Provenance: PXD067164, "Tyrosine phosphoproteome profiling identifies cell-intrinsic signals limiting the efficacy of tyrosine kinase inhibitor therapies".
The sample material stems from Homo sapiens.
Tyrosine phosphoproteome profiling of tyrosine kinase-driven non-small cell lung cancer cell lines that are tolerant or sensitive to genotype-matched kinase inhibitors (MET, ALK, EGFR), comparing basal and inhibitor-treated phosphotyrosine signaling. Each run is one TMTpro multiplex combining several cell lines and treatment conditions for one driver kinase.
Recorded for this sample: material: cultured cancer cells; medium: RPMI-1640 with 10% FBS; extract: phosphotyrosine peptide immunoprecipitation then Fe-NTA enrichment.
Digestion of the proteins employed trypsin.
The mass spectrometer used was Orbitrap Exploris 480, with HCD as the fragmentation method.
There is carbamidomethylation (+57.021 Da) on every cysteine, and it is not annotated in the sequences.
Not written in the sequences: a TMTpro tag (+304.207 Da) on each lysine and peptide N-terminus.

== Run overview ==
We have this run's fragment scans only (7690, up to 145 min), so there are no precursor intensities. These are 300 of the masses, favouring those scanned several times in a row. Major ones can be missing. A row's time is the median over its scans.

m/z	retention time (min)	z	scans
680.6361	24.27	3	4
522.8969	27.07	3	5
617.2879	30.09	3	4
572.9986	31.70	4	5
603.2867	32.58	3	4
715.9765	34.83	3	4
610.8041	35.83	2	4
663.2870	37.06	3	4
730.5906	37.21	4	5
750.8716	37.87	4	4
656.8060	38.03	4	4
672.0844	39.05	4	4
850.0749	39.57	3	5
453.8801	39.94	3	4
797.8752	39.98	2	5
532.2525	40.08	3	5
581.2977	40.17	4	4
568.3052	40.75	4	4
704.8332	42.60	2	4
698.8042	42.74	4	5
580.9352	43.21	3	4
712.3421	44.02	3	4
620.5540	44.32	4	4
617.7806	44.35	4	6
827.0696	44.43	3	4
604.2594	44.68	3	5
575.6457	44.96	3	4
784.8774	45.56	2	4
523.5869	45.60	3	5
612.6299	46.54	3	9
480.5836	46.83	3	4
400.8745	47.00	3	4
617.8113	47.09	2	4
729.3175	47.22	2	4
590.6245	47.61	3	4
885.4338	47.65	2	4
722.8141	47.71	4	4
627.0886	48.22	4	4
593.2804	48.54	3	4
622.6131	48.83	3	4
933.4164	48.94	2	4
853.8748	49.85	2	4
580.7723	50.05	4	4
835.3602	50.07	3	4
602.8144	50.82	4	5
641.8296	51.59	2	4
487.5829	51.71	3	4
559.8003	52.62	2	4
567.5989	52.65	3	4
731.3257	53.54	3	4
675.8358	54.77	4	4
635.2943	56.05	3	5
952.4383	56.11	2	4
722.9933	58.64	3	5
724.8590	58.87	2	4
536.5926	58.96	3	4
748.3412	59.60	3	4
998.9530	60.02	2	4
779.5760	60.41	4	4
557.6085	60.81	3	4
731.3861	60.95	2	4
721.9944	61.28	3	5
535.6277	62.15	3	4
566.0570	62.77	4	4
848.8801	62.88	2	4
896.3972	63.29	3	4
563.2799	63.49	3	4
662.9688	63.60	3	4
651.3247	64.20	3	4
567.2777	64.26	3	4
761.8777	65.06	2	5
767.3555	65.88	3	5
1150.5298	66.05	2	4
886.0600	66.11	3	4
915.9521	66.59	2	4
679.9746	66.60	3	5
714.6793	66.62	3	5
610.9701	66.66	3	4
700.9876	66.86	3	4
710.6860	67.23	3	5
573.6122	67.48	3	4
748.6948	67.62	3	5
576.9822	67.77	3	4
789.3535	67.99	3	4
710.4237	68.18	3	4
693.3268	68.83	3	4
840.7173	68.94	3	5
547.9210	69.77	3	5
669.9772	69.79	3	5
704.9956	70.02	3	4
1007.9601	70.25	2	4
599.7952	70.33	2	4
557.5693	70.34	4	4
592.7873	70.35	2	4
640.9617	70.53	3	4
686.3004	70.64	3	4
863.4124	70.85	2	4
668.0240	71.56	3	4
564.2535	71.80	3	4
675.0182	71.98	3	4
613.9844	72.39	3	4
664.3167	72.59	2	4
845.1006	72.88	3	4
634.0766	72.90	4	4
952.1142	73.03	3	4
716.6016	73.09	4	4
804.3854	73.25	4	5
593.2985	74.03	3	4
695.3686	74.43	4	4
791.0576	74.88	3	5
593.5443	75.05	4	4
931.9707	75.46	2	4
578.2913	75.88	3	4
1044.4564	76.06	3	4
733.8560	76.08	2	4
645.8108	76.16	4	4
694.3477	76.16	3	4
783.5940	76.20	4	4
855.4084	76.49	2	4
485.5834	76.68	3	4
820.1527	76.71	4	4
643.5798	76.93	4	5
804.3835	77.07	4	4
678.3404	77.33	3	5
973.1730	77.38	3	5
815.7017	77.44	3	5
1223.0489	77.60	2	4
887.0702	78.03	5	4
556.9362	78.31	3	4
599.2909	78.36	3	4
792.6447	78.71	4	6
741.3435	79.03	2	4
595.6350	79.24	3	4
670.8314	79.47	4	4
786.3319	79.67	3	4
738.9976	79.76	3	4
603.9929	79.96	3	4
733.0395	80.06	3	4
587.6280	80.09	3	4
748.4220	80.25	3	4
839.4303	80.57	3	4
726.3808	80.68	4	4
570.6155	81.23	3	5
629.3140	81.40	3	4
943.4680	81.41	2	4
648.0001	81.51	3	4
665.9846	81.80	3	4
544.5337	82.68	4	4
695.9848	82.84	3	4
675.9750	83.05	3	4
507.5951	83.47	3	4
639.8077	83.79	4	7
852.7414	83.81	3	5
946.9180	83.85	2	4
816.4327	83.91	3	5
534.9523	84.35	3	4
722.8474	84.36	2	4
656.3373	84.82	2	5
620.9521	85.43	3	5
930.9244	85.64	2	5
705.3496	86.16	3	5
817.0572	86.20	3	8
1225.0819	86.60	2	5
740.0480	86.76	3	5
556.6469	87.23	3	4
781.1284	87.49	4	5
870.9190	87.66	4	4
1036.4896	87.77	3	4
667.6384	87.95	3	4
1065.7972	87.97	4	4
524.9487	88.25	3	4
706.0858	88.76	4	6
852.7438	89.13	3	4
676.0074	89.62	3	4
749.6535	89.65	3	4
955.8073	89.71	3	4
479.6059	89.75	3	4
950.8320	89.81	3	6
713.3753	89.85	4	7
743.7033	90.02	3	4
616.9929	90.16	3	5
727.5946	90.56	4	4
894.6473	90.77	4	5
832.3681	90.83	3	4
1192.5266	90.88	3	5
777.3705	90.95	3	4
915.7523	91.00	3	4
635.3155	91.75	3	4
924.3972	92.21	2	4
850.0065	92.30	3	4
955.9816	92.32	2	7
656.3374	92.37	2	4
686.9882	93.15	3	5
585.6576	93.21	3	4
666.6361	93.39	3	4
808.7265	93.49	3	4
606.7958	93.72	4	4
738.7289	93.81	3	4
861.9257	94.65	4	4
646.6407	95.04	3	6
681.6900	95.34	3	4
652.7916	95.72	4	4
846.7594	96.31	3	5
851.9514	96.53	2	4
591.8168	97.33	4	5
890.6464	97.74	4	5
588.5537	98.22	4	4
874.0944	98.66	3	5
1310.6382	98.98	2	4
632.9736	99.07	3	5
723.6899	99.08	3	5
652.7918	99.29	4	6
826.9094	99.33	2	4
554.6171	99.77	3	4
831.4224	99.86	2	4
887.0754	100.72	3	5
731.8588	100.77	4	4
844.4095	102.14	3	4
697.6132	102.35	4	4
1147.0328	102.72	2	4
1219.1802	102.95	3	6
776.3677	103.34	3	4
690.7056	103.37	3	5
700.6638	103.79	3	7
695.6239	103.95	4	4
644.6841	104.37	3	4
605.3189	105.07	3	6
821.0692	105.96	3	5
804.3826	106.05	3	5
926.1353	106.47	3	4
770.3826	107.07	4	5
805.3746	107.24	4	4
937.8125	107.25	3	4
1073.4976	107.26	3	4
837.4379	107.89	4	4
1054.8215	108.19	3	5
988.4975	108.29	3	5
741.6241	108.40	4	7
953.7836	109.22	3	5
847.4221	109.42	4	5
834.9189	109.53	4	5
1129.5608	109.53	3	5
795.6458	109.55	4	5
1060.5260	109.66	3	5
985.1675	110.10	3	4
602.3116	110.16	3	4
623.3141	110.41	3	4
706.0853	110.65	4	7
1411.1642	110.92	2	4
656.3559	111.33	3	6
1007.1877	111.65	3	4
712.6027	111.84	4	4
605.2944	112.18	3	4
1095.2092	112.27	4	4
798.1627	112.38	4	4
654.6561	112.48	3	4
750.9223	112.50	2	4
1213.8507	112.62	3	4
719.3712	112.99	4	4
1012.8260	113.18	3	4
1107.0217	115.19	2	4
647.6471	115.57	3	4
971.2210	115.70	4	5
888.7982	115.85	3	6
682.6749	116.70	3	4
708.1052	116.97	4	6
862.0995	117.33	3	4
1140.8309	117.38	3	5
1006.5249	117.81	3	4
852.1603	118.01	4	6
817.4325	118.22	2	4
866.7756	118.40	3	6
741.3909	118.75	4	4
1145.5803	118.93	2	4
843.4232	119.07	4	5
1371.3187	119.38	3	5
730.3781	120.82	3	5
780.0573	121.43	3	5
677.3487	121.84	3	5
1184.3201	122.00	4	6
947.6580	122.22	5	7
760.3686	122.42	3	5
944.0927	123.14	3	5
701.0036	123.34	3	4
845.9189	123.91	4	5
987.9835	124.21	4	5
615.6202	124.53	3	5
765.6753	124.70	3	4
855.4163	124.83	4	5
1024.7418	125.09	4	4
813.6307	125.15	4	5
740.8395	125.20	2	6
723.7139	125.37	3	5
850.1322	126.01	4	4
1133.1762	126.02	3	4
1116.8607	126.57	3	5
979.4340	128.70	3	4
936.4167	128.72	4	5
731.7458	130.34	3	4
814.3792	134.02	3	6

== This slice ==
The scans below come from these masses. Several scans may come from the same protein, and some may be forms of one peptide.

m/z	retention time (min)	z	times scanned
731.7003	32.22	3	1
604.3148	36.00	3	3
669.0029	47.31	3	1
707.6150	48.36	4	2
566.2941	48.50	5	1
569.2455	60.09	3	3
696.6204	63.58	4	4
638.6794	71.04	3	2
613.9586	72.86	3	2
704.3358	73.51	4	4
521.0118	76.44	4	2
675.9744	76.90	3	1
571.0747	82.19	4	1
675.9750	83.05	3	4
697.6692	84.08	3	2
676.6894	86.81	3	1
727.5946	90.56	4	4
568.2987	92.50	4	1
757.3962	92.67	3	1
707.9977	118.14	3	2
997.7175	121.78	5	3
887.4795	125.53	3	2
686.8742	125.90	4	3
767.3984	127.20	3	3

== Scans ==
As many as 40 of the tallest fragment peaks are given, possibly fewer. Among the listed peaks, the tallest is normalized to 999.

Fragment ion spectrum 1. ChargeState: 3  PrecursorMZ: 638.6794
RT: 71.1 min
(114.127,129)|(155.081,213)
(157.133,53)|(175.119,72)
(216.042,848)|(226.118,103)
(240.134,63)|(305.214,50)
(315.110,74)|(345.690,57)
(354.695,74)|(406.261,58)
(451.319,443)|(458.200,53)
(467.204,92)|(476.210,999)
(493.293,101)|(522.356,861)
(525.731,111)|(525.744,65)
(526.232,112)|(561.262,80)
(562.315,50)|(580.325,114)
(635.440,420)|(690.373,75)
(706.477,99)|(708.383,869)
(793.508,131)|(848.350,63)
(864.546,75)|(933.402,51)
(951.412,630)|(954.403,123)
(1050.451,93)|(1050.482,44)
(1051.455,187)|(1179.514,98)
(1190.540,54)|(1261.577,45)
Peptide: TSSQY(ph)VASAIAK
P(correct): 99%
Protein: Protein cordon-bleu (COBL, O75128)
Labelled peaks: {"y1 +K": 451.319, "y2 +A": 522.356, "y3 +I": 635.440, "y4 +A": 706.477, "y5 +S": 793.508, "y6 +A": 864.546, "b1 +T": 406.261, "b2 +S": 493.293, "b3 +S": 580.325, "b4 +Q": 708.383, "b5 +Y(ph)": 951.412, "b6 +V": 1050.482, "b3-18": 562.315, "b4-18": 690.373, "b5-18": 933.402, "b8-18": 1190.540, "b9-18": 1261.577, "imm Y(ph)": 216.042, "cleaved tag": 305.214}

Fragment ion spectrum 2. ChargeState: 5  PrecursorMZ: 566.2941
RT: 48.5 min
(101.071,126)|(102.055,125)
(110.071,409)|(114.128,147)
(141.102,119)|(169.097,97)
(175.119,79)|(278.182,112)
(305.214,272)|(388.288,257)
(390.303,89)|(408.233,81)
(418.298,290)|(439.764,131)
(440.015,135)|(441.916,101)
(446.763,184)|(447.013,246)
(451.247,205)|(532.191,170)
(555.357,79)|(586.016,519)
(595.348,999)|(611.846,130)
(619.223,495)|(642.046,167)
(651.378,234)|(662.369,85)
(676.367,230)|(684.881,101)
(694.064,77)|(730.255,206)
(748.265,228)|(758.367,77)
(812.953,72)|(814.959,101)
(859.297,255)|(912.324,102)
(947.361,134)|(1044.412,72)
Peptide: IHIDRGPEEKPAQESNY(ph)R
P(correct): 99%
Protein: Sodium-dependent phosphate transporter 2 (SLC20A2, Q08357)
Labelled peaks: {"y1 +R": 175.119, "y3 +NY(ph)": 532.191, "y4 +S": 619.223, "y5 +E": 748.265, "y7 +AQ": 947.361, "y8 +P": 1044.412, "y16^3+": 758.367, "b1 +I": 418.298, "b2 +H": 555.357, "b2^2+": 278.182, "b8^2+": 611.846, "b8^3+": 408.233, "b9^2+ +E": 676.367, "b9^3+": 451.247, "b10^3+ +K": 595.348, "b12^3+ +PA": 651.378, "b13^3+ +Q": 694.064, "y5-18": 730.255, "y6-17": 859.297, "a1": 390.303, "internal-PA-28": 141.102, "internal-PA": 169.097, "imm Q": 101.071, "imm E": 102.055, "imm H": 110.071, "cleaved tag": 305.214}

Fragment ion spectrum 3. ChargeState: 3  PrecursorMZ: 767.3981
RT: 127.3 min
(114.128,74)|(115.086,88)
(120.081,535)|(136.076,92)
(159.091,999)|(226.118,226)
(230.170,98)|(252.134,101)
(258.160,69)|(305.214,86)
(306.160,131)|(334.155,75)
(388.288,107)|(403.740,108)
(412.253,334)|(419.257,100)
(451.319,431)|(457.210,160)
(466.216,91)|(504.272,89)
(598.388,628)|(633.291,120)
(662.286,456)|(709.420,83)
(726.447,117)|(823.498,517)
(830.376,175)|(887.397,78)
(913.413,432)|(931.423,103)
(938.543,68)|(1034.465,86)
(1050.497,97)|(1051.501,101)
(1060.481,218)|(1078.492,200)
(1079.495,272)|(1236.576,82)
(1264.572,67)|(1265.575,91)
Peptide: NY(ph)PATFWVNPQFK
P(correct): 99%
Protein: Calpain-1 catalytic subunit (CAPN1, P07384)
Labelled peaks: {"y1 +K": 451.319, "y2 +F": 598.388, "y3 +Q": 726.447, "y4 +P": 823.498, "y4^2+": 412.253, "b1 +N": 419.257, "b2 +Y(ph)": 662.286, "b4 +PA": 830.376, "b5 +T": 931.423, "b6 +F": 1078.492, "b7 +W": 1264.572, "y3-17": 709.420, "y4-17^2+": 403.740, "b5-18": 913.413, "b6-18": 1060.481, "a6": 1050.497, "a7": 1236.576, "internal-PQ": 226.118, "internal-FW-28": 306.160, "internal-FW": 334.155, "imm F": 120.081, "imm Y": 136.076, "imm W": 159.091, "cleaved tag": 305.214, "a6 isotope": 1051.501, "b7 isotope": 1265.575}

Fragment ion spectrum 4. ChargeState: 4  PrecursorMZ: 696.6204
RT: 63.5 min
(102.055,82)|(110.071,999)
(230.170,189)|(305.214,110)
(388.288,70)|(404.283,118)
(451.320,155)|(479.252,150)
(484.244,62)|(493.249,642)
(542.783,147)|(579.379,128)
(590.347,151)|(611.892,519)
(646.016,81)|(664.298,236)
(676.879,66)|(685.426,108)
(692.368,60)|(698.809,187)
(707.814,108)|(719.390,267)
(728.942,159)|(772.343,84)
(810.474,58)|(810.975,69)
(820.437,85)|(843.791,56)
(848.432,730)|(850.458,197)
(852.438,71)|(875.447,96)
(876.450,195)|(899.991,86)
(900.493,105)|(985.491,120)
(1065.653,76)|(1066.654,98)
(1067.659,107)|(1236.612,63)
Peptide: VGEEEHVY(ph)SFPNKQK
P(correct): 99%
Protein: Paxillin (PXN, P49023)
Labelled peaks: {"y1 +K": 451.320, "y2 +Q": 579.379, "y5^2+ +PNK": 611.892, "y6^2+ +F": 685.426, "y7^2+ +S": 728.942, "y8^2+ +Y(ph)": 850.458, "y9^2+ +V": 899.991, "y10^3+ +H": 646.016, "b1 +V": 404.283, "b3 +GE": 590.347, "b4 +E": 719.390, "b5 +E": 848.432, "b6 +H": 985.491, "b6^2+": 493.249, "b7^2+ +V": 542.783, "b8^2+ +Y(ph)": 664.298, "b9^2+ +S": 707.814, "b6-18^2+": 484.244, "b9-18^2+": 698.809, "b10-18^2+": 772.343, "a5": 820.437, "prec-17^4+": 692.368, "imm E": 102.055, "imm H": 110.071, "cleaved tag": 305.214, "y9^2+ isotope": 900.493}

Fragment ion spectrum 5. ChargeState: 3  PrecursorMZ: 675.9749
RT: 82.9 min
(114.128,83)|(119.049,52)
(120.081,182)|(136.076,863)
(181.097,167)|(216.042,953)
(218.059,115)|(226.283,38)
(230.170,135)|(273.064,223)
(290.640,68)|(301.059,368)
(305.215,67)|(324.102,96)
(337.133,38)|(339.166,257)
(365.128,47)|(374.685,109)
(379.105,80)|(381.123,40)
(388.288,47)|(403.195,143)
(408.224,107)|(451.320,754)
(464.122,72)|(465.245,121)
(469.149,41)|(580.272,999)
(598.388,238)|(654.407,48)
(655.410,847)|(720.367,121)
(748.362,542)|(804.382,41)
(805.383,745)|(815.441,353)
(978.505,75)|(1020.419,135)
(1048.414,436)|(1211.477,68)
Peptide: CDPAGY(ph)YCGFK
P(correct): 99%
Protein: Proteasome subunit alpha type-6 (PSMA6, P60900)
Labelled peaks: {"y1 +K": 451.320, "y2 +F": 598.388, "y3 +G": 655.410, "y4 +C": 815.441, "y4^2+": 408.224, "y5 +Y": 978.505, "b1 +C": 465.245, "b2 +D": 580.272, "b4 +PA": 748.362, "b5 +G": 805.383, "b6 +Y(ph)": 1048.414, "b7 +Y": 1211.477, "a4": 720.367, "a6": 1020.419, "internal-CG": 218.059, "internal-GY(ph)-28": 273.064, "internal-GY(ph)": 301.059, "internal-YC": 324.102, "internal-CGF": 365.128, "internal-YCG": 381.123, "internal-GY(ph)Y": 464.122, "internal-PAGY(ph)": 469.149, "imm F": 120.081, "imm Y": 136.076, "imm Y(ph)": 216.042, "cleaved tag": 305.215}

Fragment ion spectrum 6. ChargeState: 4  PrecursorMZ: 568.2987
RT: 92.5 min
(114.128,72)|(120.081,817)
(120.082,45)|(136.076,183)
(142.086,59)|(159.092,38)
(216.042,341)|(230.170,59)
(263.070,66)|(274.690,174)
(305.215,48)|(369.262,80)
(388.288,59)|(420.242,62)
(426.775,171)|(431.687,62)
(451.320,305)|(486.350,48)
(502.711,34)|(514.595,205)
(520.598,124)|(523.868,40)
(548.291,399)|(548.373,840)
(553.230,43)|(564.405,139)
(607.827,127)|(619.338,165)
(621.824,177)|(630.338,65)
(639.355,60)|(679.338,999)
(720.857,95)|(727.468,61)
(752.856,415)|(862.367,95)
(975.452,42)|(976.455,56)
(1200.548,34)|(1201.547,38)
Peptide: KDY(ph)FDM(ox)FAPK
P(correct): 99%
Protein: Paxillin (PXN, P49023)
Labelled peaks: {"y1 +K": 451.320, "y2 +P": 548.373, "y2^2+": 274.690, "b1^2+ +K": 369.262, "b2^2+ +D": 426.775, "b3^2+ +Y(ph)": 548.291, "b4^2+ +F": 621.824, "b5^2+ +D": 679.338, "b6^2+ +M(ox)": 752.856, "internal-DM(ox)": 263.070, "imm F": 120.081, "imm Y": 136.076, "imm Y(ph)": 216.042, "cleaved tag": 305.215}

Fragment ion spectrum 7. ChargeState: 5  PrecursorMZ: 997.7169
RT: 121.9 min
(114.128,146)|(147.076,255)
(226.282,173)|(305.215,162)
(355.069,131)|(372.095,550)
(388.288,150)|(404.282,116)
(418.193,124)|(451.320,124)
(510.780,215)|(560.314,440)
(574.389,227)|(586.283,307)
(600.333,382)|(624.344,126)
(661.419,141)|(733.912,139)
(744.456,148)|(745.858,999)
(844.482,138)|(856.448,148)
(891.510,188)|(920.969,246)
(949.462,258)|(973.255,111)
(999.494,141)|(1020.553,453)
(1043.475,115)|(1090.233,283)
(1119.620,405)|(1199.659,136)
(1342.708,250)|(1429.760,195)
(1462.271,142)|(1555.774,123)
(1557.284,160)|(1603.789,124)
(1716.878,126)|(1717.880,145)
Peptide: VAVSTEEVQY(ph)LIPPESQVEKPVAEDEPAAGDKPAAAEQ
P(correct): 90%
Protein: Coiled-coil domain-containing protein 32 (CCDC32, Q9BV29)
Labelled peaks: {"y1 +Q": 147.076, "y4 +AAE": 418.193, "y6 +PA": 586.283, "y12": 1429.760, "y26^3+": 1090.233, "b1 +V": 404.282, "b3 +AV": 574.389, "b4 +S": 661.419, "b6 +TE": 891.510, "b7 +E": 1020.553, "b8 +V": 1119.620, "b11 +QY(ph)L": 1603.789, "b12 +I": 1716.878, "b5-18": 744.456, "internal-PAAGDK": 844.482, "cleaved tag": 305.215, "b12 isotope": 1717.880}

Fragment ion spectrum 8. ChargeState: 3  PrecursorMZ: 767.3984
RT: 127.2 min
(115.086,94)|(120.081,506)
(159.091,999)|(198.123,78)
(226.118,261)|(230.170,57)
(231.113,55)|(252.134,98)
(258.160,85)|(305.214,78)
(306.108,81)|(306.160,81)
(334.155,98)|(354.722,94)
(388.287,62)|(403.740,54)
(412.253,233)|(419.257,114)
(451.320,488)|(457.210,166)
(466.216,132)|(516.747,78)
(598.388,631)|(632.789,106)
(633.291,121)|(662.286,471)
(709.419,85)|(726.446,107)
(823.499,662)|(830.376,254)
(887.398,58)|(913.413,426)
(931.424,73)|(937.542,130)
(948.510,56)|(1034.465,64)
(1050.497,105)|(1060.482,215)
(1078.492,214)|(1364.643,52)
Same precursor as scan 3 and at about the same time. Recurring here: scan 3's b4, b5, b6, y1, y2, y3, y4 and y4^2+.
Peptide: NY(ph)PATFWVNPQFK
P(correct): 99%
Protein: Calpain-1 catalytic subunit (CAPN1, P07384)
Labelled peaks: {"y1 +K": 451.320, "y2 +F": 598.388, "y3 +Q": 726.446, "y4 +P": 823.499, "y4^2+": 412.253, "y5 +N": 937.542, "b1 +N": 419.257, "b2 +Y(ph)": 662.286, "b4 +PA": 830.376, "b5 +T": 931.424, "b6 +F": 1078.492, "y3-17": 709.419, "y4-17^2+": 403.740, "b5-18": 913.413, "b6-18": 1060.482, "a6": 1050.497, "internal-PQ-28": 198.123, "internal-PQ": 226.118, "internal-FW-28": 306.160, "internal-FW": 334.155, "imm F": 120.081, "imm W": 159.091, "cleaved tag": 305.214}

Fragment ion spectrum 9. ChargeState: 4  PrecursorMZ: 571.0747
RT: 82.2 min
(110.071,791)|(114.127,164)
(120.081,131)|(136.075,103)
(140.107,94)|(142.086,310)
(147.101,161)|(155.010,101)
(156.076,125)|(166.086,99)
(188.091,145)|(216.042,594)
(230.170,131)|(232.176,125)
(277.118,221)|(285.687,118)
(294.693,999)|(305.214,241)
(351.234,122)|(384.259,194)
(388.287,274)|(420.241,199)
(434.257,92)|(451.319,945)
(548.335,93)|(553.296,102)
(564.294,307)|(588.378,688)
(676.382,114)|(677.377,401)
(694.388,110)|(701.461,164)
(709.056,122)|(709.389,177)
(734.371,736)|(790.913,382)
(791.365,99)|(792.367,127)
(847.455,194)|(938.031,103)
Peptide: DSGLY(ph)KDLLHK
P(correct): 99%
Protein: Sodium-dependent phosphate transporter 2 (SLC20A2, Q08357)
Labelled peaks: {"y1 +K": 451.319, "y2 +H": 588.378, "y2^2+": 294.693, "y3 +L": 701.461, "y3^2+": 351.234, "b1 +D": 420.241, "b3 +SG": 564.294, "b4 +L": 677.377, "b7^2+ +Y(ph)KD": 734.371, "b8^2+ +L": 790.913, "b9^2+ +L": 847.455, "internal-KD": 548.335, "internal-Y(ph)KD": 791.365, "imm H": 110.071, "imm Y": 136.075, "imm Y(ph)": 216.042, "cleaved tag": 305.214}

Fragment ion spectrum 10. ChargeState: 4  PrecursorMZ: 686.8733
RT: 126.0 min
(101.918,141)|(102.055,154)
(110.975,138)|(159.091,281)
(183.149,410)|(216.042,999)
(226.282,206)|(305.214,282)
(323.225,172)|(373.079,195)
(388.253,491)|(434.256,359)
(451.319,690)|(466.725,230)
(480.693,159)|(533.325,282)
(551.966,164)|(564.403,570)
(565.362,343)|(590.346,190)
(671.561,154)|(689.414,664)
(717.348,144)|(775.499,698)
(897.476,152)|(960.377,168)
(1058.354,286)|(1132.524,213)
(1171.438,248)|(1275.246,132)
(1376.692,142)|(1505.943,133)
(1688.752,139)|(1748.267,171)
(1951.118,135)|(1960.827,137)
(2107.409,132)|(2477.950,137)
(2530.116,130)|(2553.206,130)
Peptide: EVGVY(ph)EALKDDSWLK
P(correct): 99%
Protein: Malate dehydrogenase, cytoplasmic (MDH1, P40925)
Labelled peaks: {"y1 +K": 451.319, "y2 +L": 564.403, "b1 +E": 434.256, "b2 +V": 533.325, "b3 +G": 590.346, "b4 +V": 689.414, "b7 +Y(ph)EA": 1132.524, "imm E": 102.055, "imm W": 159.091, "imm Y(ph)": 216.042, "cleaved tag": 305.214}

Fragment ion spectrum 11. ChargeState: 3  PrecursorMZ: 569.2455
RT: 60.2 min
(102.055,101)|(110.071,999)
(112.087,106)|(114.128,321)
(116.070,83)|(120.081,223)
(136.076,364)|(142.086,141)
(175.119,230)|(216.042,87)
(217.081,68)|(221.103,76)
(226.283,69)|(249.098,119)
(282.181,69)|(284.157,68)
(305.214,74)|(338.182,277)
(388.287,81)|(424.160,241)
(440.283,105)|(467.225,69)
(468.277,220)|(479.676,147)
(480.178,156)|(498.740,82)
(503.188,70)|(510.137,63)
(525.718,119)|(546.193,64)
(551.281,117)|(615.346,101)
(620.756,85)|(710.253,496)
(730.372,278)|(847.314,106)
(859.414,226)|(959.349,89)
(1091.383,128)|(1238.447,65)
Peptide: YFDEHY(ph)EYR
P(correct): 99%
Protein: Cyclin-dependent kinases regulatory subunit 2 (CKS2, P33552)
Labelled peaks: {"y1 +R": 175.119, "y2 +Y": 338.182, "y3 +E": 467.225, "y4 +Y(ph)": 710.253, "y5 +H": 847.314, "y5^2+": 424.160, "y7 +DE": 1091.383, "y7^2+": 546.193, "y8 +F": 1238.447, "b1 +Y": 468.277, "b2 +F": 615.346, "b3 +D": 730.372, "b4 +E": 859.414, "b5^2+ +H": 498.740, "y6-18^2+": 479.676, "a1": 440.283, "internal-EHY(ph)": 510.137, "imm E": 102.055, "imm H": 110.071, "imm R-17": 112.087, "imm F": 120.081, "imm Y": 136.076, "imm Y(ph)": 216.042, "cleaved tag": 305.214, "y6-18^2+ isotope": 480.178}

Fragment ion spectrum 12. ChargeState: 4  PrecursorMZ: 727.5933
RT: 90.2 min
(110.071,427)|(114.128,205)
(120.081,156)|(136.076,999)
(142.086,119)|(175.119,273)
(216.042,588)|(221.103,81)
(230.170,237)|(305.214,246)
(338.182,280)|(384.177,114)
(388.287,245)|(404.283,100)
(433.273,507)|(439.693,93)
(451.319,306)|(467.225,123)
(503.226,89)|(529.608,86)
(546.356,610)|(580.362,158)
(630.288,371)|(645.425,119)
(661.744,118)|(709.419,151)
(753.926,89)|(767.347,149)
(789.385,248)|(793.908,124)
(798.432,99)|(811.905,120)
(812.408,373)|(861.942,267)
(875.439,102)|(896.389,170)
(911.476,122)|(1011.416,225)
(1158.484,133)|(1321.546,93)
Compared with scan 11, the neutral mass is about 1201.63 Da heavier. Recurring here: scan 11's y1, y2 and y3.
Peptide: QIYY(ph)SDKYFDEHYEYR
P(correct): 60%
Alternatives: QIY(ph)YSDKYFDEHYEYR (confidence 35%)
Protein: Cyclin-dependent kinases regulatory subunit 2 (CKS2, P33552)
Labelled peaks (first sequence): {"y1 +R": 175.119, "y2 +Y": 338.182, "y3 +E": 467.225, "y4 +Y": 630.288, "y5 +H": 767.347, "y5^2+": 384.177, "y6 +E": 896.389, "y7 +D": 1011.416, "y8 +F": 1158.484, "y9 +Y": 1321.546, "b1 +Q": 433.273, "b2 +I": 546.356, "b3 +Y": 709.419, "b7^2+": 793.908, "b8^2+ +Y": 875.439, "y6-18^2+": 439.693, "internal-SDKY": 798.432, "imm H": 110.071, "imm F": 120.081, "imm Y": 136.076, "imm Y(ph)": 216.042, "cleaved tag": 305.214}

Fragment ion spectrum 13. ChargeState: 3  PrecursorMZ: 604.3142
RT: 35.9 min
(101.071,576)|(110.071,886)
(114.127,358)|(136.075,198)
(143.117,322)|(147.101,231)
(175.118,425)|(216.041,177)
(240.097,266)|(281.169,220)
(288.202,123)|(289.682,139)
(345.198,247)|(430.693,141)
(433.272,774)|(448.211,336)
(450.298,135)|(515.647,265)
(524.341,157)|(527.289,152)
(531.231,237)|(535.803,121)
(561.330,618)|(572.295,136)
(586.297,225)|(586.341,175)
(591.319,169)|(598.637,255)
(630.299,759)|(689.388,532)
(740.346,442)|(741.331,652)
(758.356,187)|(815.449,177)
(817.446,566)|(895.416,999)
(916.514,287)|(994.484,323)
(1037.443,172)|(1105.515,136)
Peptide: QQQQVHQVY(ph)IR
P(correct): 99%
Protein: TBC1 domain family member 30 (TBC1D30, Q9Y2I9)
Labelled peaks: {"y1 +R": 175.118, "y2 +I": 288.202, "y3 +Y(ph)": 531.231, "y4 +V": 630.299, "y5 +Q": 758.356, "y6 +H": 895.416, "y6^2+": 448.211, "y7 +V": 994.484, "b1 +Q": 433.272, "b2 +Q": 561.330, "b3 +Q": 689.388, "b4 +Q": 817.446, "b5 +V": 916.514, "b6^2+ +H": 527.289, "b7^2+ +Q": 591.319, "y5-17": 741.331, "y8-17": 1105.515, "prec-17^3+": 598.637, "imm Q": 101.071, "imm H": 110.071, "imm Y": 136.075, "imm Y(ph)": 216.041}

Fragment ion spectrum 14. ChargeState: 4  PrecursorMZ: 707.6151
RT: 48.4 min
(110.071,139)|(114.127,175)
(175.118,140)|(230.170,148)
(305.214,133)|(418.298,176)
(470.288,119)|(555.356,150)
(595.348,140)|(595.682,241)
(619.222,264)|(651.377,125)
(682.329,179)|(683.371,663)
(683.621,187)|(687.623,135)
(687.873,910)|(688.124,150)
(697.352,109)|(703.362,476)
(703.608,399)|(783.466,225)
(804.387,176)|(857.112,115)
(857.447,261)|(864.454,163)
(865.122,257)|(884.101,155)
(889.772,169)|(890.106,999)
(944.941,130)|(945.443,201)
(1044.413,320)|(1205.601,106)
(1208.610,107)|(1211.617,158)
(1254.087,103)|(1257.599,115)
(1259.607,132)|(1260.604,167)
The same neutral mass as scan 2, at another charge and at about the same time. Shared peaks include scan 2's b1, b2, b10^3+, b12^3+, y1, y4 and y8.
Peptide: IHIDRGPEEKPAQESNY(ph)R
P(correct): 90%
Protein: Sodium-dependent phosphate transporter 2 (SLC20A2, Q08357)
Labelled peaks: {"y1 +R": 175.118, "y4 +SNY(ph)": 619.222, "y8": 1044.413, "y13^2+": 944.941, "y14^3+ +R": 682.329, "b1 +I": 418.298, "b2 +H": 555.356, "b4 +ID": 783.466, "b5^2+ +R": 470.288, "b10^3+": 595.348, "b12^3+ +PA": 651.377, "prec-17^4+": 703.362, "imm H": 110.071, "cleaved tag": 305.214, "b10^3+ isotope": 595.682, "prec-17^4+ isotope": 703.608, "y13^2+ isotope": 945.443}

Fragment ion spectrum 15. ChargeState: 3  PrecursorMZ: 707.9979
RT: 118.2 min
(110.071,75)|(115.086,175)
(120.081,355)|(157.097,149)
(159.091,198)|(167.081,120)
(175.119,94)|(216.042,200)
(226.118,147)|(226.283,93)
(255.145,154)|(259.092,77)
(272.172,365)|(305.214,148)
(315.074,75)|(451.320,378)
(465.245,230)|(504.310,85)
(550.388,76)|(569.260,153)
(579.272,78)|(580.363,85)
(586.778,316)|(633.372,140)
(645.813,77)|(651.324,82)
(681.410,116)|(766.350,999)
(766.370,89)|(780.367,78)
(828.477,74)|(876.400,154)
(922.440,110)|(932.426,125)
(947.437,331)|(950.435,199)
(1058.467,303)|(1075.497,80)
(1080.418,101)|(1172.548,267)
Peptide: CWDPSPQAY(ph)FTLPR
P(correct): 99%
Protein: Segment polarity protein dishevelled homolog DVL-2 (DVL2, O14641)
Labelled peaks: {"y1 +R": 175.119, "y2 +P": 272.172, "y5 +FTL": 633.372, "y6 +Y(ph)": 876.400, "y7 +A": 947.437, "y8 +Q": 1075.497, "y9 +P": 1172.548, "y9^2+": 586.778, "b1 +C": 465.245, "b2 +W": 651.324, "b3 +D": 766.350, "b5 +PS": 950.435, "y2-17": 255.145, "y8-17": 1058.467, "b5-18": 932.426, "a5": 922.440, "internal-PQ": 226.118, "internal-AY(ph)": 315.074, "imm F": 120.081, "imm W": 159.091, "imm Y(ph)": 216.042, "cleaved tag": 305.214}

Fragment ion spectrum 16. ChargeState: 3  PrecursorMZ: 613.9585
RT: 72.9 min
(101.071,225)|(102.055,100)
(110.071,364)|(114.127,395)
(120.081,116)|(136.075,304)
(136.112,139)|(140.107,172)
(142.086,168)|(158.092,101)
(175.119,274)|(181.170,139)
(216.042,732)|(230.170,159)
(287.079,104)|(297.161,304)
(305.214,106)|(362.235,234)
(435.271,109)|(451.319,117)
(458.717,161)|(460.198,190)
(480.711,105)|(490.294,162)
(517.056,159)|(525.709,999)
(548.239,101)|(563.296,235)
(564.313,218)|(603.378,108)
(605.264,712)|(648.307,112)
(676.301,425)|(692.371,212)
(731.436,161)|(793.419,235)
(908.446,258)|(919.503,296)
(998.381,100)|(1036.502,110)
Peptide: GY(ph)AQQDTQEFLR
P(correct): 99%
Protein: Ubiquitin carboxyl-terminal hydrolase 20 (USP20, Q9Y2K6)
Labelled peaks: {"y1 +R": 175.119, "y3 +FL": 435.271, "y4 +E": 564.313, "y5 +Q": 692.371, "y6 +T": 793.419, "y7 +D": 908.446, "y8 +Q": 1036.502, "b1 +G": 362.235, "b2 +Y(ph)": 605.264, "b3 +A": 676.301, "y1-17": 158.092, "a3": 648.307, "imm Q": 101.071, "imm E": 102.055, "imm F": 120.081, "imm Y": 136.075, "imm Y(ph)": 216.042, "cleaved tag": 305.214}

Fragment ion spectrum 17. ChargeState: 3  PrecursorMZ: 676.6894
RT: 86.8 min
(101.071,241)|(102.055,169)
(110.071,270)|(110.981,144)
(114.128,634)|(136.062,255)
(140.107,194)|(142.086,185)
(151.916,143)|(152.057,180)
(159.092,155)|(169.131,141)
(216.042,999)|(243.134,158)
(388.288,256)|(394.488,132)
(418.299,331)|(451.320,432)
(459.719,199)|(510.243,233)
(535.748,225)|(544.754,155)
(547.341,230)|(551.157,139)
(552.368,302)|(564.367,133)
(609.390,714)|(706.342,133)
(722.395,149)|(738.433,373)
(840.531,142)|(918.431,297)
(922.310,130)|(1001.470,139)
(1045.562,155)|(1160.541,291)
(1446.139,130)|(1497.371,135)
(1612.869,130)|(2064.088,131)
Peptide: LEQY(ph)TSAIEGTK
P(correct): 99%
Protein: Caldesmon (CALD1, Q05682)
Labelled peaks: {"y1 +K": 451.320, "y2 +T": 552.368, "y3 +G": 609.390, "y4 +E": 738.433, "b1 +L": 418.299, "b2 +E": 547.341, "b4 +QY(ph)": 918.431, "b5-18": 1001.470, "imm Q": 101.071, "imm E": 102.055, "imm Y(ph)": 216.042}

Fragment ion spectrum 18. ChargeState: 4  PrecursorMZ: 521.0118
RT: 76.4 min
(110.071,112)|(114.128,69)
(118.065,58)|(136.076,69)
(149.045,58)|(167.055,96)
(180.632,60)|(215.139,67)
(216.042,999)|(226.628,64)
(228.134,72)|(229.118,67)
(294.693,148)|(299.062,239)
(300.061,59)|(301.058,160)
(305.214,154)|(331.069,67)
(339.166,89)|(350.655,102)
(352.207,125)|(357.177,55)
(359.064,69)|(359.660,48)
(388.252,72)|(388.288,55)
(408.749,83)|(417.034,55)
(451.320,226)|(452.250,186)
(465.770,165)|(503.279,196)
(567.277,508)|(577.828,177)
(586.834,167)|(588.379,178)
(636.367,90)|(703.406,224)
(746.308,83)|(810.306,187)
Peptide: M(ox)DY(ph)VEINIDHK
P(correct): 99%
Protein: Vigilin (HDLBP, Q00341)
Labelled peaks: {"y1 +K": 451.320, "y2 +H": 588.379, "y2^2+": 294.693, "y3 +D": 703.406, "y3^2+": 352.207, "y4^2+ +I": 408.749, "y5^2+ +N": 465.770, "y7^2+ +EI": 586.834, "y8^2+ +V": 636.367, "b1 +M(ox)": 452.250, "b2 +D": 567.277, "b3 +Y(ph)": 810.306, "y7-18^2+": 577.828, "b2-64": 503.279, "b3-64": 746.308, "internal-IN": 228.134, "internal-VE": 229.118, "internal-DY(ph)-28": 331.069, "internal-EIN-18": 339.166, "internal-EIN": 357.177, "internal-DY(ph)": 359.064, "imm H": 110.071, "imm Y": 136.076, "imm Y(ph)": 216.042, "cleaved tag": 305.214}

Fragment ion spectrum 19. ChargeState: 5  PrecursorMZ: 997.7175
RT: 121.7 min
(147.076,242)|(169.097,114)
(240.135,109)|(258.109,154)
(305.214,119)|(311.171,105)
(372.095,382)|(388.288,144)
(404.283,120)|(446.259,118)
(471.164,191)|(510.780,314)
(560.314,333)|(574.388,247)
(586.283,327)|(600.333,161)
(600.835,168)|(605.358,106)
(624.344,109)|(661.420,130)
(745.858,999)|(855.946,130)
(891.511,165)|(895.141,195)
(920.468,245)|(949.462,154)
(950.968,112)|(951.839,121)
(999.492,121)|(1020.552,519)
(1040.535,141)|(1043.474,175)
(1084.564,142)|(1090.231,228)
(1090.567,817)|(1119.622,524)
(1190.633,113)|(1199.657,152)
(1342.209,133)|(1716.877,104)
The same precursor as scan 7 and at about the same time. Recurring here: scan 7's b4, b6, b7, b8, b12, y1, y6 and y26^3+.
Peptide: VAVSTEEVQY(ph)LIPPESQVEKPVAEDEPAAGDKPAAAEQ
P(correct): 90%
Protein: Coiled-coil domain-containing protein 32 (CCDC32, Q9BV29)
Labelled peaks: {"y1 +Q": 147.076, "y6": 586.283, "y9 +GDK": 1190.633, "y26^3+": 1090.231, "b1 +V": 404.283, "b3 +AV": 574.388, "b4 +S": 661.420, "b6 +TE": 891.511, "b7 +E": 1020.552, "b8 +V": 1119.622, "b12": 1716.877, "y2-18": 258.109, "internal-PAA": 240.135, "internal-PAAA": 311.171, "internal-VQY(ph)": 471.164, "internal-GDK": 605.358, "cleaved tag": 305.214, "y26^3+ isotope": 1090.567}

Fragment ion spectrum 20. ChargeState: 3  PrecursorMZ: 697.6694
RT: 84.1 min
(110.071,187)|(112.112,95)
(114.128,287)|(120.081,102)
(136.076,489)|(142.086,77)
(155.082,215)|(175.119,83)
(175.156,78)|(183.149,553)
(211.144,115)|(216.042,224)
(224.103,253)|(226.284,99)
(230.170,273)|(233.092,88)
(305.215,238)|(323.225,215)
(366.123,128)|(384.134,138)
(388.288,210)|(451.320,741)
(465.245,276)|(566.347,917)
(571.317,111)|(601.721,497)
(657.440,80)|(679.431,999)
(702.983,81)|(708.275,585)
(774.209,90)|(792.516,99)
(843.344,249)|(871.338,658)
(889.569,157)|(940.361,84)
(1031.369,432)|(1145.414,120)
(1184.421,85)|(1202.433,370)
Peptide: CY(ph)YCNGPILDK
P(correct): 98%
Protein: Paxillin (PXN, P49023)
Labelled peaks: {"y1 +K": 451.320, "y2 +D": 566.347, "y3 +L": 679.431, "y4 +I": 792.516, "y5 +P": 889.569, "b1 +C": 465.245, "b2 +Y(ph)": 708.275, "b3 +Y": 871.338, "b4 +C": 1031.369, "b5 +N": 1145.414, "b6 +G": 1202.433, "b6-18": 1184.421, "a3": 843.344, "internal-GP": 155.082, "internal-PI-28": 183.149, "internal-PI": 211.144, "imm Y": 136.076, "imm Y(ph)": 216.042, "cleaved tag": 305.215}

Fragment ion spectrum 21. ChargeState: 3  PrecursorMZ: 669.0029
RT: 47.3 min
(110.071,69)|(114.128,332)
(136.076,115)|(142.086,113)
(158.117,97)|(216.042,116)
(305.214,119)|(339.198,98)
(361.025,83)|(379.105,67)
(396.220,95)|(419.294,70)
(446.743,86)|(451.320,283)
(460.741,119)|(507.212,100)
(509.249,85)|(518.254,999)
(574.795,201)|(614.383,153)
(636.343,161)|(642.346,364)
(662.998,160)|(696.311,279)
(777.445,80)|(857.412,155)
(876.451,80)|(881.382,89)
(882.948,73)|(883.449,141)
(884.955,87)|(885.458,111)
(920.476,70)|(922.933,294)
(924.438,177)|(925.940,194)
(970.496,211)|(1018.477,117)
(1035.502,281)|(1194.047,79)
Peptide: RSENEDIY(ph)YK
P(correct): 99%
Protein: Adhesion G protein-coupled receptor L2 (ADGRL2, O95490)
Labelled peaks: {"y1 +K": 451.320, "y2 +Y": 614.383, "y3 +Y(ph)": 857.412, "y4 +I": 970.496, "b3^2+ +RSE": 339.198, "b4^2+ +N": 396.220, "b5 +E": 920.476, "b5^2+": 460.741, "b6 +D": 1035.502, "b6^2+": 518.254, "b7^2+ +I": 574.795, "b8^2+ +Y(ph)": 696.311, "b6-17": 1018.477, "b6-18^2+": 509.249, "prec-98^3+": 636.343, "prec-18^3+": 662.998, "imm Y": 136.076, "imm Y(ph)": 216.042, "cleaved tag": 305.214}

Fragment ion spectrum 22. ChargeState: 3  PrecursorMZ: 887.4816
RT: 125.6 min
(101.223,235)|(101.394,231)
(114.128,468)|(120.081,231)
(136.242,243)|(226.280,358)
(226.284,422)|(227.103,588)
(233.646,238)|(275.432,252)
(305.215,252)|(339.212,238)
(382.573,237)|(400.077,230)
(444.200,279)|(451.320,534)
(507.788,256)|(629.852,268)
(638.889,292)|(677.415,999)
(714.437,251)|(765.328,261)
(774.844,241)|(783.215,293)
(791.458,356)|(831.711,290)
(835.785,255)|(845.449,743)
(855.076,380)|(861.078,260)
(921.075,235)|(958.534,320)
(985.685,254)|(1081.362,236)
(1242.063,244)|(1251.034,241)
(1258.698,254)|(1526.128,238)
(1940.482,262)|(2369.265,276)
Peptide: ALY(ph)LIATNGTPELQNPEK
P(correct): 90%
Protein: Serine/threonine-protein kinase PAK 1 (PAK1, Q13153) (or a close relative)
Labelled peaks: {"y1 +K": 451.320, "y3 +PE": 677.415, "y3^2+": 339.212, "y4 +N": 791.458, "y8": 1258.698, "y8^2+": 629.852, "b4": 845.449, "b5 +I": 958.534, "cleaved tag": 305.215}

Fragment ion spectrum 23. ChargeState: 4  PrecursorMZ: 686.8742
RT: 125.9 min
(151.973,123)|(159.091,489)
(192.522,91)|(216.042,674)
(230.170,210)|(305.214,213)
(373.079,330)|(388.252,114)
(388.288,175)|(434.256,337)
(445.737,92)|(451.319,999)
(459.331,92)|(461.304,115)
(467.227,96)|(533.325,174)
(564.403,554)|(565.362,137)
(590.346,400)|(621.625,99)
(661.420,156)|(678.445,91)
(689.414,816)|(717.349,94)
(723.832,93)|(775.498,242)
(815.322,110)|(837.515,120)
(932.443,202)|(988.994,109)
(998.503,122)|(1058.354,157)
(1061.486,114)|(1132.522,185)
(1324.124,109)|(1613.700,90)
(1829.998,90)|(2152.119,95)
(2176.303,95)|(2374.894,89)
Same precursor as scan 10 and at about the same time. Recurring here: that scan's b1, b2, b3, b4, b7, y1 and y2.
Peptide: EVGVY(ph)EALKDDSWLK
P(correct): 99%
Protein: Malate dehydrogenase, cytoplasmic (MDH1, P40925)
Labelled peaks: {"y1 +K": 451.319, "y2 +L": 564.403, "y4 +SW": 837.515, "b1 +E": 434.256, "b2 +V": 533.325, "b3 +G": 590.346, "b4 +V": 689.414, "b5 +Y(ph)": 932.443, "b6 +E": 1061.486, "b7 +A": 1132.522, "b12-18^2+": 988.994, "a4": 661.420, "internal-Y(ph)E": 373.079, "imm W": 159.091, "imm Y(ph)": 216.042, "cleaved tag": 305.214}

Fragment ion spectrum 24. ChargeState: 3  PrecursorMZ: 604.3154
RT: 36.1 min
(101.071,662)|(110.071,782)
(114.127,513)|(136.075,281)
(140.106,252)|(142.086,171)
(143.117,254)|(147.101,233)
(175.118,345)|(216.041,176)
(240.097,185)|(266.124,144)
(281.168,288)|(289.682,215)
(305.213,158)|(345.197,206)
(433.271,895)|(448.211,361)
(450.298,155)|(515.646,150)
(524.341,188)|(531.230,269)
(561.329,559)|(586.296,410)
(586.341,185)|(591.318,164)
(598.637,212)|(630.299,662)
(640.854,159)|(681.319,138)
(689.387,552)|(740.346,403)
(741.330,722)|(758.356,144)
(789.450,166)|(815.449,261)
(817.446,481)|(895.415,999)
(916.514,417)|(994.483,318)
Same precursor as scan 13 and at about the same time. Recurring here: scan 13's b7^2+, y1, y3, y4, y5, y6, y6^2+ and y7.
Peptide: QQQQVHQVY(ph)IR
P(correct): 99%
Protein: TBC1 domain family member 30 (TBC1D30, Q9Y2I9)
Labelled peaks: {"y1 +R": 175.118, "y3 +Y(ph)I": 531.230, "y4 +V": 630.299, "y5 +Q": 758.356, "y6 +H": 895.415, "y6^2+": 448.211, "y7 +V": 994.483, "b1 +Q": 433.271, "b2 +Q": 561.329, "b3 +Q": 689.387, "b4 +Q": 817.446, "b5 +V": 916.514, "b7^2+ +HQ": 591.318, "b8^2+ +V": 640.854, "y5-17": 741.330, "y10-17^2+": 681.319, "a4": 789.450, "prec-17^3+": 598.637, "internal-HQ": 266.124, "imm Q": 101.071, "imm H": 110.071, "imm Y": 136.075, "imm Y(ph)": 216.041, "cleaved tag": 305.213}

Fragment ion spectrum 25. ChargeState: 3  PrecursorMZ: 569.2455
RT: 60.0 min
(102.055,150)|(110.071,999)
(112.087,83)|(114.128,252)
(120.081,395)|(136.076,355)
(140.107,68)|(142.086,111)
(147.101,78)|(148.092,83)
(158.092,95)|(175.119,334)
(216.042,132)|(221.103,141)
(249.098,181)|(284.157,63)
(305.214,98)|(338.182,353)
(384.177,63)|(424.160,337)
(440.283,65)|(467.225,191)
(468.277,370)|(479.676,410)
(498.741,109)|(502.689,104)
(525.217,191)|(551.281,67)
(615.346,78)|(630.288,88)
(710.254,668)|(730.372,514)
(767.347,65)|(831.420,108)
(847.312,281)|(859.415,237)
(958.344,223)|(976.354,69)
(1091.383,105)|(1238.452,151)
Same precursor as scan 11 and at about the same time. Recurring here: that scan's y1, y2, y3, y4, y5, y5^2+, y7 and y8.
Peptide: YFDEHY(ph)EYR
P(correct): 99%
Protein: Cyclin-dependent kinases regulatory subunit 2 (CKS2, P33552)
Labelled peaks: {"y1 +R": 175.119, "y2 +Y": 338.182, "y3 +E": 467.225, "y4 +Y(ph)": 710.254, "y5 +H": 847.312, "y5^2+": 424.160, "y6 +E": 976.354, "y7 +D": 1091.383, "y8 +F": 1238.452, "b1 +Y": 468.277, "b2 +F": 615.346, "b3 +D": 730.372, "b4 +E": 859.415, "b5^2+ +H": 498.741, "y1-17": 158.092, "y6-18": 958.344, "y6-18^2+": 479.676, "a1": 440.283, "a4": 831.420, "imm E": 102.055, "imm H": 110.071, "imm R-17": 112.087, "imm F": 120.081, "imm Y": 136.076, "imm Y(ph)": 216.042, "cleaved tag": 305.214}

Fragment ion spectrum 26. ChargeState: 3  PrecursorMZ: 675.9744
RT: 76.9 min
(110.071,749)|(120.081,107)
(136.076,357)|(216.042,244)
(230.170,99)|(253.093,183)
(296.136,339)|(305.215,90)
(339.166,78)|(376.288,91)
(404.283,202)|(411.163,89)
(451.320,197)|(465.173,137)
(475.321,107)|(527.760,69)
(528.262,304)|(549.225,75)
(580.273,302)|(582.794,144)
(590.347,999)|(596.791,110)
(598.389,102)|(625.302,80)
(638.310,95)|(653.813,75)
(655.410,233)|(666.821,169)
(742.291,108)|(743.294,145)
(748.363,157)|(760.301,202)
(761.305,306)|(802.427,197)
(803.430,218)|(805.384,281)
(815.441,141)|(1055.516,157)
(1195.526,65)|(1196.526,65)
Same precursor as scan 5, but 6 min earlier. The peaks in common include scan 5's b2, b4, b5, y1, y2, y3 and y4.
Peptide: CDPAGY(ph)YCGFK
P(correct): 50%
Alternatives: CDPAGYY(ph)CGFK (confidence 45%)
Protein: Proteasome subunit alpha type-6 (PSMA6, P60900)
Labelled peaks (first sequence): {"y1 +K": 451.320, "y2 +F": 598.389, "y3 +G": 655.410, "y4 +C": 815.441, "b2 +CD": 580.273, "b4 +PA": 748.363, "b5 +G": 805.384, "imm F": 120.081, "imm Y": 136.076, "imm Y(ph)": 216.042, "cleaved tag": 305.215}

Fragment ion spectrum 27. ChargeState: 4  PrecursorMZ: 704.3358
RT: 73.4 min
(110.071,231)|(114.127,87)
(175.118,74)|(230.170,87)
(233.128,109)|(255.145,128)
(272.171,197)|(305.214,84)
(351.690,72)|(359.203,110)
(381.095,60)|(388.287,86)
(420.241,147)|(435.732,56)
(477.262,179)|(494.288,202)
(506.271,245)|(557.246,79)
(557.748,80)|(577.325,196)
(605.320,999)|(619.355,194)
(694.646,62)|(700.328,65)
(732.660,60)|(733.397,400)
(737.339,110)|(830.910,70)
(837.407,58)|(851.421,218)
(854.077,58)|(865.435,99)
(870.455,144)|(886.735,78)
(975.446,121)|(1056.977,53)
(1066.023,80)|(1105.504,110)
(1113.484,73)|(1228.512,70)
Peptide: DGQPYCEKDY(ph)HNLFSPR
P(correct): 99%
Protein: Paxillin (PXN, P49023)
Labelled peaks: {"y1 +R": 175.118, "y2 +P": 272.171, "y3 +S": 359.203, "y4 +F": 506.271, "y5 +L": 619.355, "y6 +N": 733.397, "y7 +H": 870.455, "y7^2+": 435.732, "y8 +Y(ph)": 1113.484, "y8^2+": 557.246, "y9 +D": 1228.512, "y10^2+ +K": 830.910, "y12^2+ +CE": 975.446, "y13^2+ +Y": 1056.977, "y14^2+ +P": 1105.504, "y14^3+": 737.339, "b1 +D": 420.241, "b2 +G": 477.262, "b3 +Q": 605.320, "b5 +PY": 865.435, "b9^2+": 851.421, "b11^3+ +Y(ph)H": 694.646, "b12^3+ +N": 732.660, "y2-17": 255.145, "a3": 577.325, "internal-Y(ph)H": 381.095, "internal-CEKD": 837.407, "imm H": 110.071, "cleaved tag": 305.214, "y8^2+ isotope": 557.748}

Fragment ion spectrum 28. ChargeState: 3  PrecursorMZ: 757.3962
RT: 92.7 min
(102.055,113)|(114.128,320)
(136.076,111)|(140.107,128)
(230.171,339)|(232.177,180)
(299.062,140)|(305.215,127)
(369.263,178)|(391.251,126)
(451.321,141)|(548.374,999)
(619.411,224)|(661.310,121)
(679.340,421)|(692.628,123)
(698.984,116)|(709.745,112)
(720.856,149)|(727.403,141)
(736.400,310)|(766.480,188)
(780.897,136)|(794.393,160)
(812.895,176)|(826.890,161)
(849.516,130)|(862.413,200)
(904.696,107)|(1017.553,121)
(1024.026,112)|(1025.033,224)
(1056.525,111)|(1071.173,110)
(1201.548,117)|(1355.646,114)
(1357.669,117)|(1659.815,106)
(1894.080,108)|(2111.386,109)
The same neutral mass as scan 6, in a different charge state and at about the same time. The peaks in common include scan 6's b1^2+, b5^2+, y1 and y2.
Peptide: KDY(ph)FDM(ox)FAPK
P(correct): 99%
Protein: Paxillin (PXN, P49023)
Labelled peaks: {"y1 +K": 451.321, "y2 +P": 548.374, "y3 +A": 619.411, "y4 +F": 766.480, "b1^2+ +K": 369.263, "b5": 1357.669, "b5^2+": 679.340, "y5-64": 849.516, "imm Y": 136.076, "cleaved tag": 305.215}

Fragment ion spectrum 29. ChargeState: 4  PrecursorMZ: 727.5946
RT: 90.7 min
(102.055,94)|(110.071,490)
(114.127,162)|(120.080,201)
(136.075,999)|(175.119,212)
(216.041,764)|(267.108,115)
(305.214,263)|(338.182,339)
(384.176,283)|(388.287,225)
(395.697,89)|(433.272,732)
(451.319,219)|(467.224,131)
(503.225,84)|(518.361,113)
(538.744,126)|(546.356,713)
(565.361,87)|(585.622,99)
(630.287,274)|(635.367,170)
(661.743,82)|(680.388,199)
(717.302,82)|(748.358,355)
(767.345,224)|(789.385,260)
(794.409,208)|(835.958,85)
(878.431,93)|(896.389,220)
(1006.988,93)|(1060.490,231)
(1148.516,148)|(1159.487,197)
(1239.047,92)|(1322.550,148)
Relative to scan 11, the neutral mass is about 1201.63 Da heavier. The peaks in common include that scan's y1, y2 and y3.
Peptide: QIY(ph)YSDKYFDEHYEYR
P(correct): 85%
Alternatives: QIYYSDKY(ph)FDEHYEYR (confidence 10%); QIYY(ph)SDKYFDEHYEYR (confidence 5%)
Protein: Cyclin-dependent kinases regulatory subunit 2 (CKS2, P33552)
Labelled peaks (first sequence): {"y1 +R": 175.119, "y2 +Y": 338.182, "y3 +E": 467.224, "y4 +Y": 630.287, "y5 +H": 767.345, "y5^2+": 384.176, "y6 +E": 896.389, "b1 +Q": 433.272, "b2 +I": 546.356, "b3 +Y(ph)": 789.385, "a2": 518.361, "internal-EH": 267.108, "internal-SDK": 635.367, "imm E": 102.055, "imm H": 110.071, "imm F": 120.080, "imm Y": 136.075, "imm Y(ph)": 216.041, "cleaved tag": 305.214}

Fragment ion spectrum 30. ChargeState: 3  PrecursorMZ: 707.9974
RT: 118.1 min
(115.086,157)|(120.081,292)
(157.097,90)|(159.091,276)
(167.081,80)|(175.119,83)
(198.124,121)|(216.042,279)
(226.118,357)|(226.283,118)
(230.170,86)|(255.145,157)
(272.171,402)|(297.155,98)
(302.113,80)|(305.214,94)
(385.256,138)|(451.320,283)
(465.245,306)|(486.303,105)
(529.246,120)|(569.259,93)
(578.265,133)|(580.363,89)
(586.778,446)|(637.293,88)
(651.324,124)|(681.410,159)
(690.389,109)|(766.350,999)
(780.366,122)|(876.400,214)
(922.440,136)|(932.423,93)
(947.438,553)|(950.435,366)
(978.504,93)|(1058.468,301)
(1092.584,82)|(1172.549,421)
The same precursor as scan 15 and at about the same time. Recurring here: that scan's b3, b5, y1, y2, y6, y7, y9 and y9^2+.
Peptide: CWDPSPQAY(ph)FTLPR
P(correct): 99%
Protein: Segment polarity protein dishevelled homolog DVL-2 (DVL2, O14641)
Labelled peaks: {"y1 +R": 175.119, "y2 +P": 272.171, "y3 +L": 385.256, "y4 +T": 486.303, "y6 +Y(ph)F": 876.400, "y7 +A": 947.438, "y9 +PQ": 1172.549, "y9^2+": 586.778, "b1 +C": 465.245, "b2 +W": 651.324, "b3 +D": 766.350, "b5 +PS": 950.435, "y2-17": 255.145, "y8-17": 1058.468, "y8-18^2+": 529.246, "y9-17^2+": 578.265, "b5-18": 932.423, "a5": 922.440, "internal-PQ-28": 198.124, "internal-PQ": 226.118, "internal-PQA": 297.155, "internal-WD": 302.113, "imm F": 120.081, "imm W": 159.091, "imm Y(ph)": 216.042, "cleaved tag": 305.214}

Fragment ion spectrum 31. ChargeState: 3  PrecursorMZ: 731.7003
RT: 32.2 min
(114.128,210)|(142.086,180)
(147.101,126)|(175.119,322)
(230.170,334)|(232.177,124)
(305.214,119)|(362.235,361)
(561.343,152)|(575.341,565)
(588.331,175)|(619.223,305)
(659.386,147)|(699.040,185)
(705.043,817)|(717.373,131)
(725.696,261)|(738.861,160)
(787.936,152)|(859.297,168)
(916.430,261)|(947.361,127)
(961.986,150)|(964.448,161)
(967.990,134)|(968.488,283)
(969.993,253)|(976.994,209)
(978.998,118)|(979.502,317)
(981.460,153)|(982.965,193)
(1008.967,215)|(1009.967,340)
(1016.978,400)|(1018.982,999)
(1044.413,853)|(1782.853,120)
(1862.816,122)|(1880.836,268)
Relative to scan 14, this peptide measures about 634.35 Da lighter. Shared peaks include scan 14's y1, y4 and y8.
Peptide: GPEEKPAQESNY(ph)R
P(correct): 99%
Protein: Sodium-dependent phosphate transporter 2 (SLC20A2, Q08357)
Labelled peaks: {"y1 +R": 175.119, "y4 +SNY(ph)": 619.223, "y7 +AQE": 947.361, "y8 +P": 1044.413, "y9^2+ +K": 738.861, "y12^2+ +PEE": 916.430, "b1 +G": 362.235, "b3 +PE": 588.331, "b4 +E": 717.373, "b5^2+ +K": 575.341, "b7^2+ +PA": 659.386, "b9^2+ +QE": 787.936, "y6-17": 859.297, "prec-98^3+": 699.040, "prec-18^3+": 725.696, "cleaved tag": 305.214}

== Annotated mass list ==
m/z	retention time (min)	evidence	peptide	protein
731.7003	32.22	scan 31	GPEEKPAQESNY(ph)R	SLC20A2
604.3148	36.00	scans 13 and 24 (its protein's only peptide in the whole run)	QQQQVHQVY(ph)IR	TBC1D30 (rests on one peptide)
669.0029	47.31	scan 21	RSENEDIY(ph)YK	ADGRL2
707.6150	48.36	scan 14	IHIDRGPEEKPAQESNY(ph)R	SLC20A2
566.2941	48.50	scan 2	IHIDRGPEEKPAQESNY(ph)R	SLC20A2
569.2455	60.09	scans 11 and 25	YFDEHY(ph)EYR	CKS2
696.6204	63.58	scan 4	VGEEEHVY(ph)SFPNKQK	PXN
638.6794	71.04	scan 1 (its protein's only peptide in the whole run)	TSSQY(ph)VASAIAK	COBL (rests on one peptide)
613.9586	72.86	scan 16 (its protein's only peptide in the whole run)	GY(ph)AQQDTQEFLR	USP20 (rests on one peptide)
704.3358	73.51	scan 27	DGQPYCEKDY(ph)HNLFSPR	PXN
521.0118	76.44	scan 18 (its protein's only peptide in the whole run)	M(ox)DY(ph)VEINIDHK	HDLBP (rests on one peptide)
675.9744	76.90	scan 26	CDPAGY(ph)YCGFK (site uncertain)	PSMA6
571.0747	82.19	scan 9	DSGLY(ph)KDLLHK	SLC20A2
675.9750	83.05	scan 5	CDPAGY(ph)YCGFK	PSMA6
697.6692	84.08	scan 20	CY(ph)YCNGPILDK	PXN
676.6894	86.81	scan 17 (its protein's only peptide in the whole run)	LEQY(ph)TSAIEGTK	CALD1 (rests on one peptide)
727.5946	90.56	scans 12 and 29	QIY(ph)YSDKYFDEHYEYR (site uncertain)	CKS2
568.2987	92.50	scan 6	KDY(ph)FDM(ox)FAPK	PXN
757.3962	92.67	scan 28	KDY(ph)FDM(ox)FAPK	PXN
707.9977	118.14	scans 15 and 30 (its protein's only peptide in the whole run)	CWDPSPQAY(ph)FTLPR	DVL2 (rests on one peptide)
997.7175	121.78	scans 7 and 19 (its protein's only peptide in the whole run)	VAVSTEEVQY(ph)LIPPESQVEKPVAEDEPAAGDKPAAAEQ	CCDC32 (rests on one peptide)
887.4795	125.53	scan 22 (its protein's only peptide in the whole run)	ALY(ph)LIATNGTPELQNPEK	PAK1 (or a close relative) (rests on one peptide)
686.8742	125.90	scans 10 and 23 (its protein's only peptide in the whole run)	EVGVY(ph)EALKDDSWLK	MDH1 (rests on one peptide)
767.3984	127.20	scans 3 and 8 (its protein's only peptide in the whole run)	NY(ph)PATFWVNPQFK	CAPN1 (rests on one peptide)

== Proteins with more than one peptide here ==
- Scans 2, 9, 14 and 31: 3 peptides of Sodium-dependent phosphate transporter 2 (SLC20A2, Q08357). These scans cover residues 350-378 of its 652 residues.
- Scans 4, 6, 20, 27 and 28: 4 peptides of Paxillin (PXN, P49023). These scans cover residues 111-125, 400-427 and 466-475 of its 591 residues.
- Scans 11, 12, 25 and 29: 2 peptides of Cyclin-dependent kinases regulatory subunit 2 (CKS2, P33552). These scans cover residues 5-20 of its 79 residues.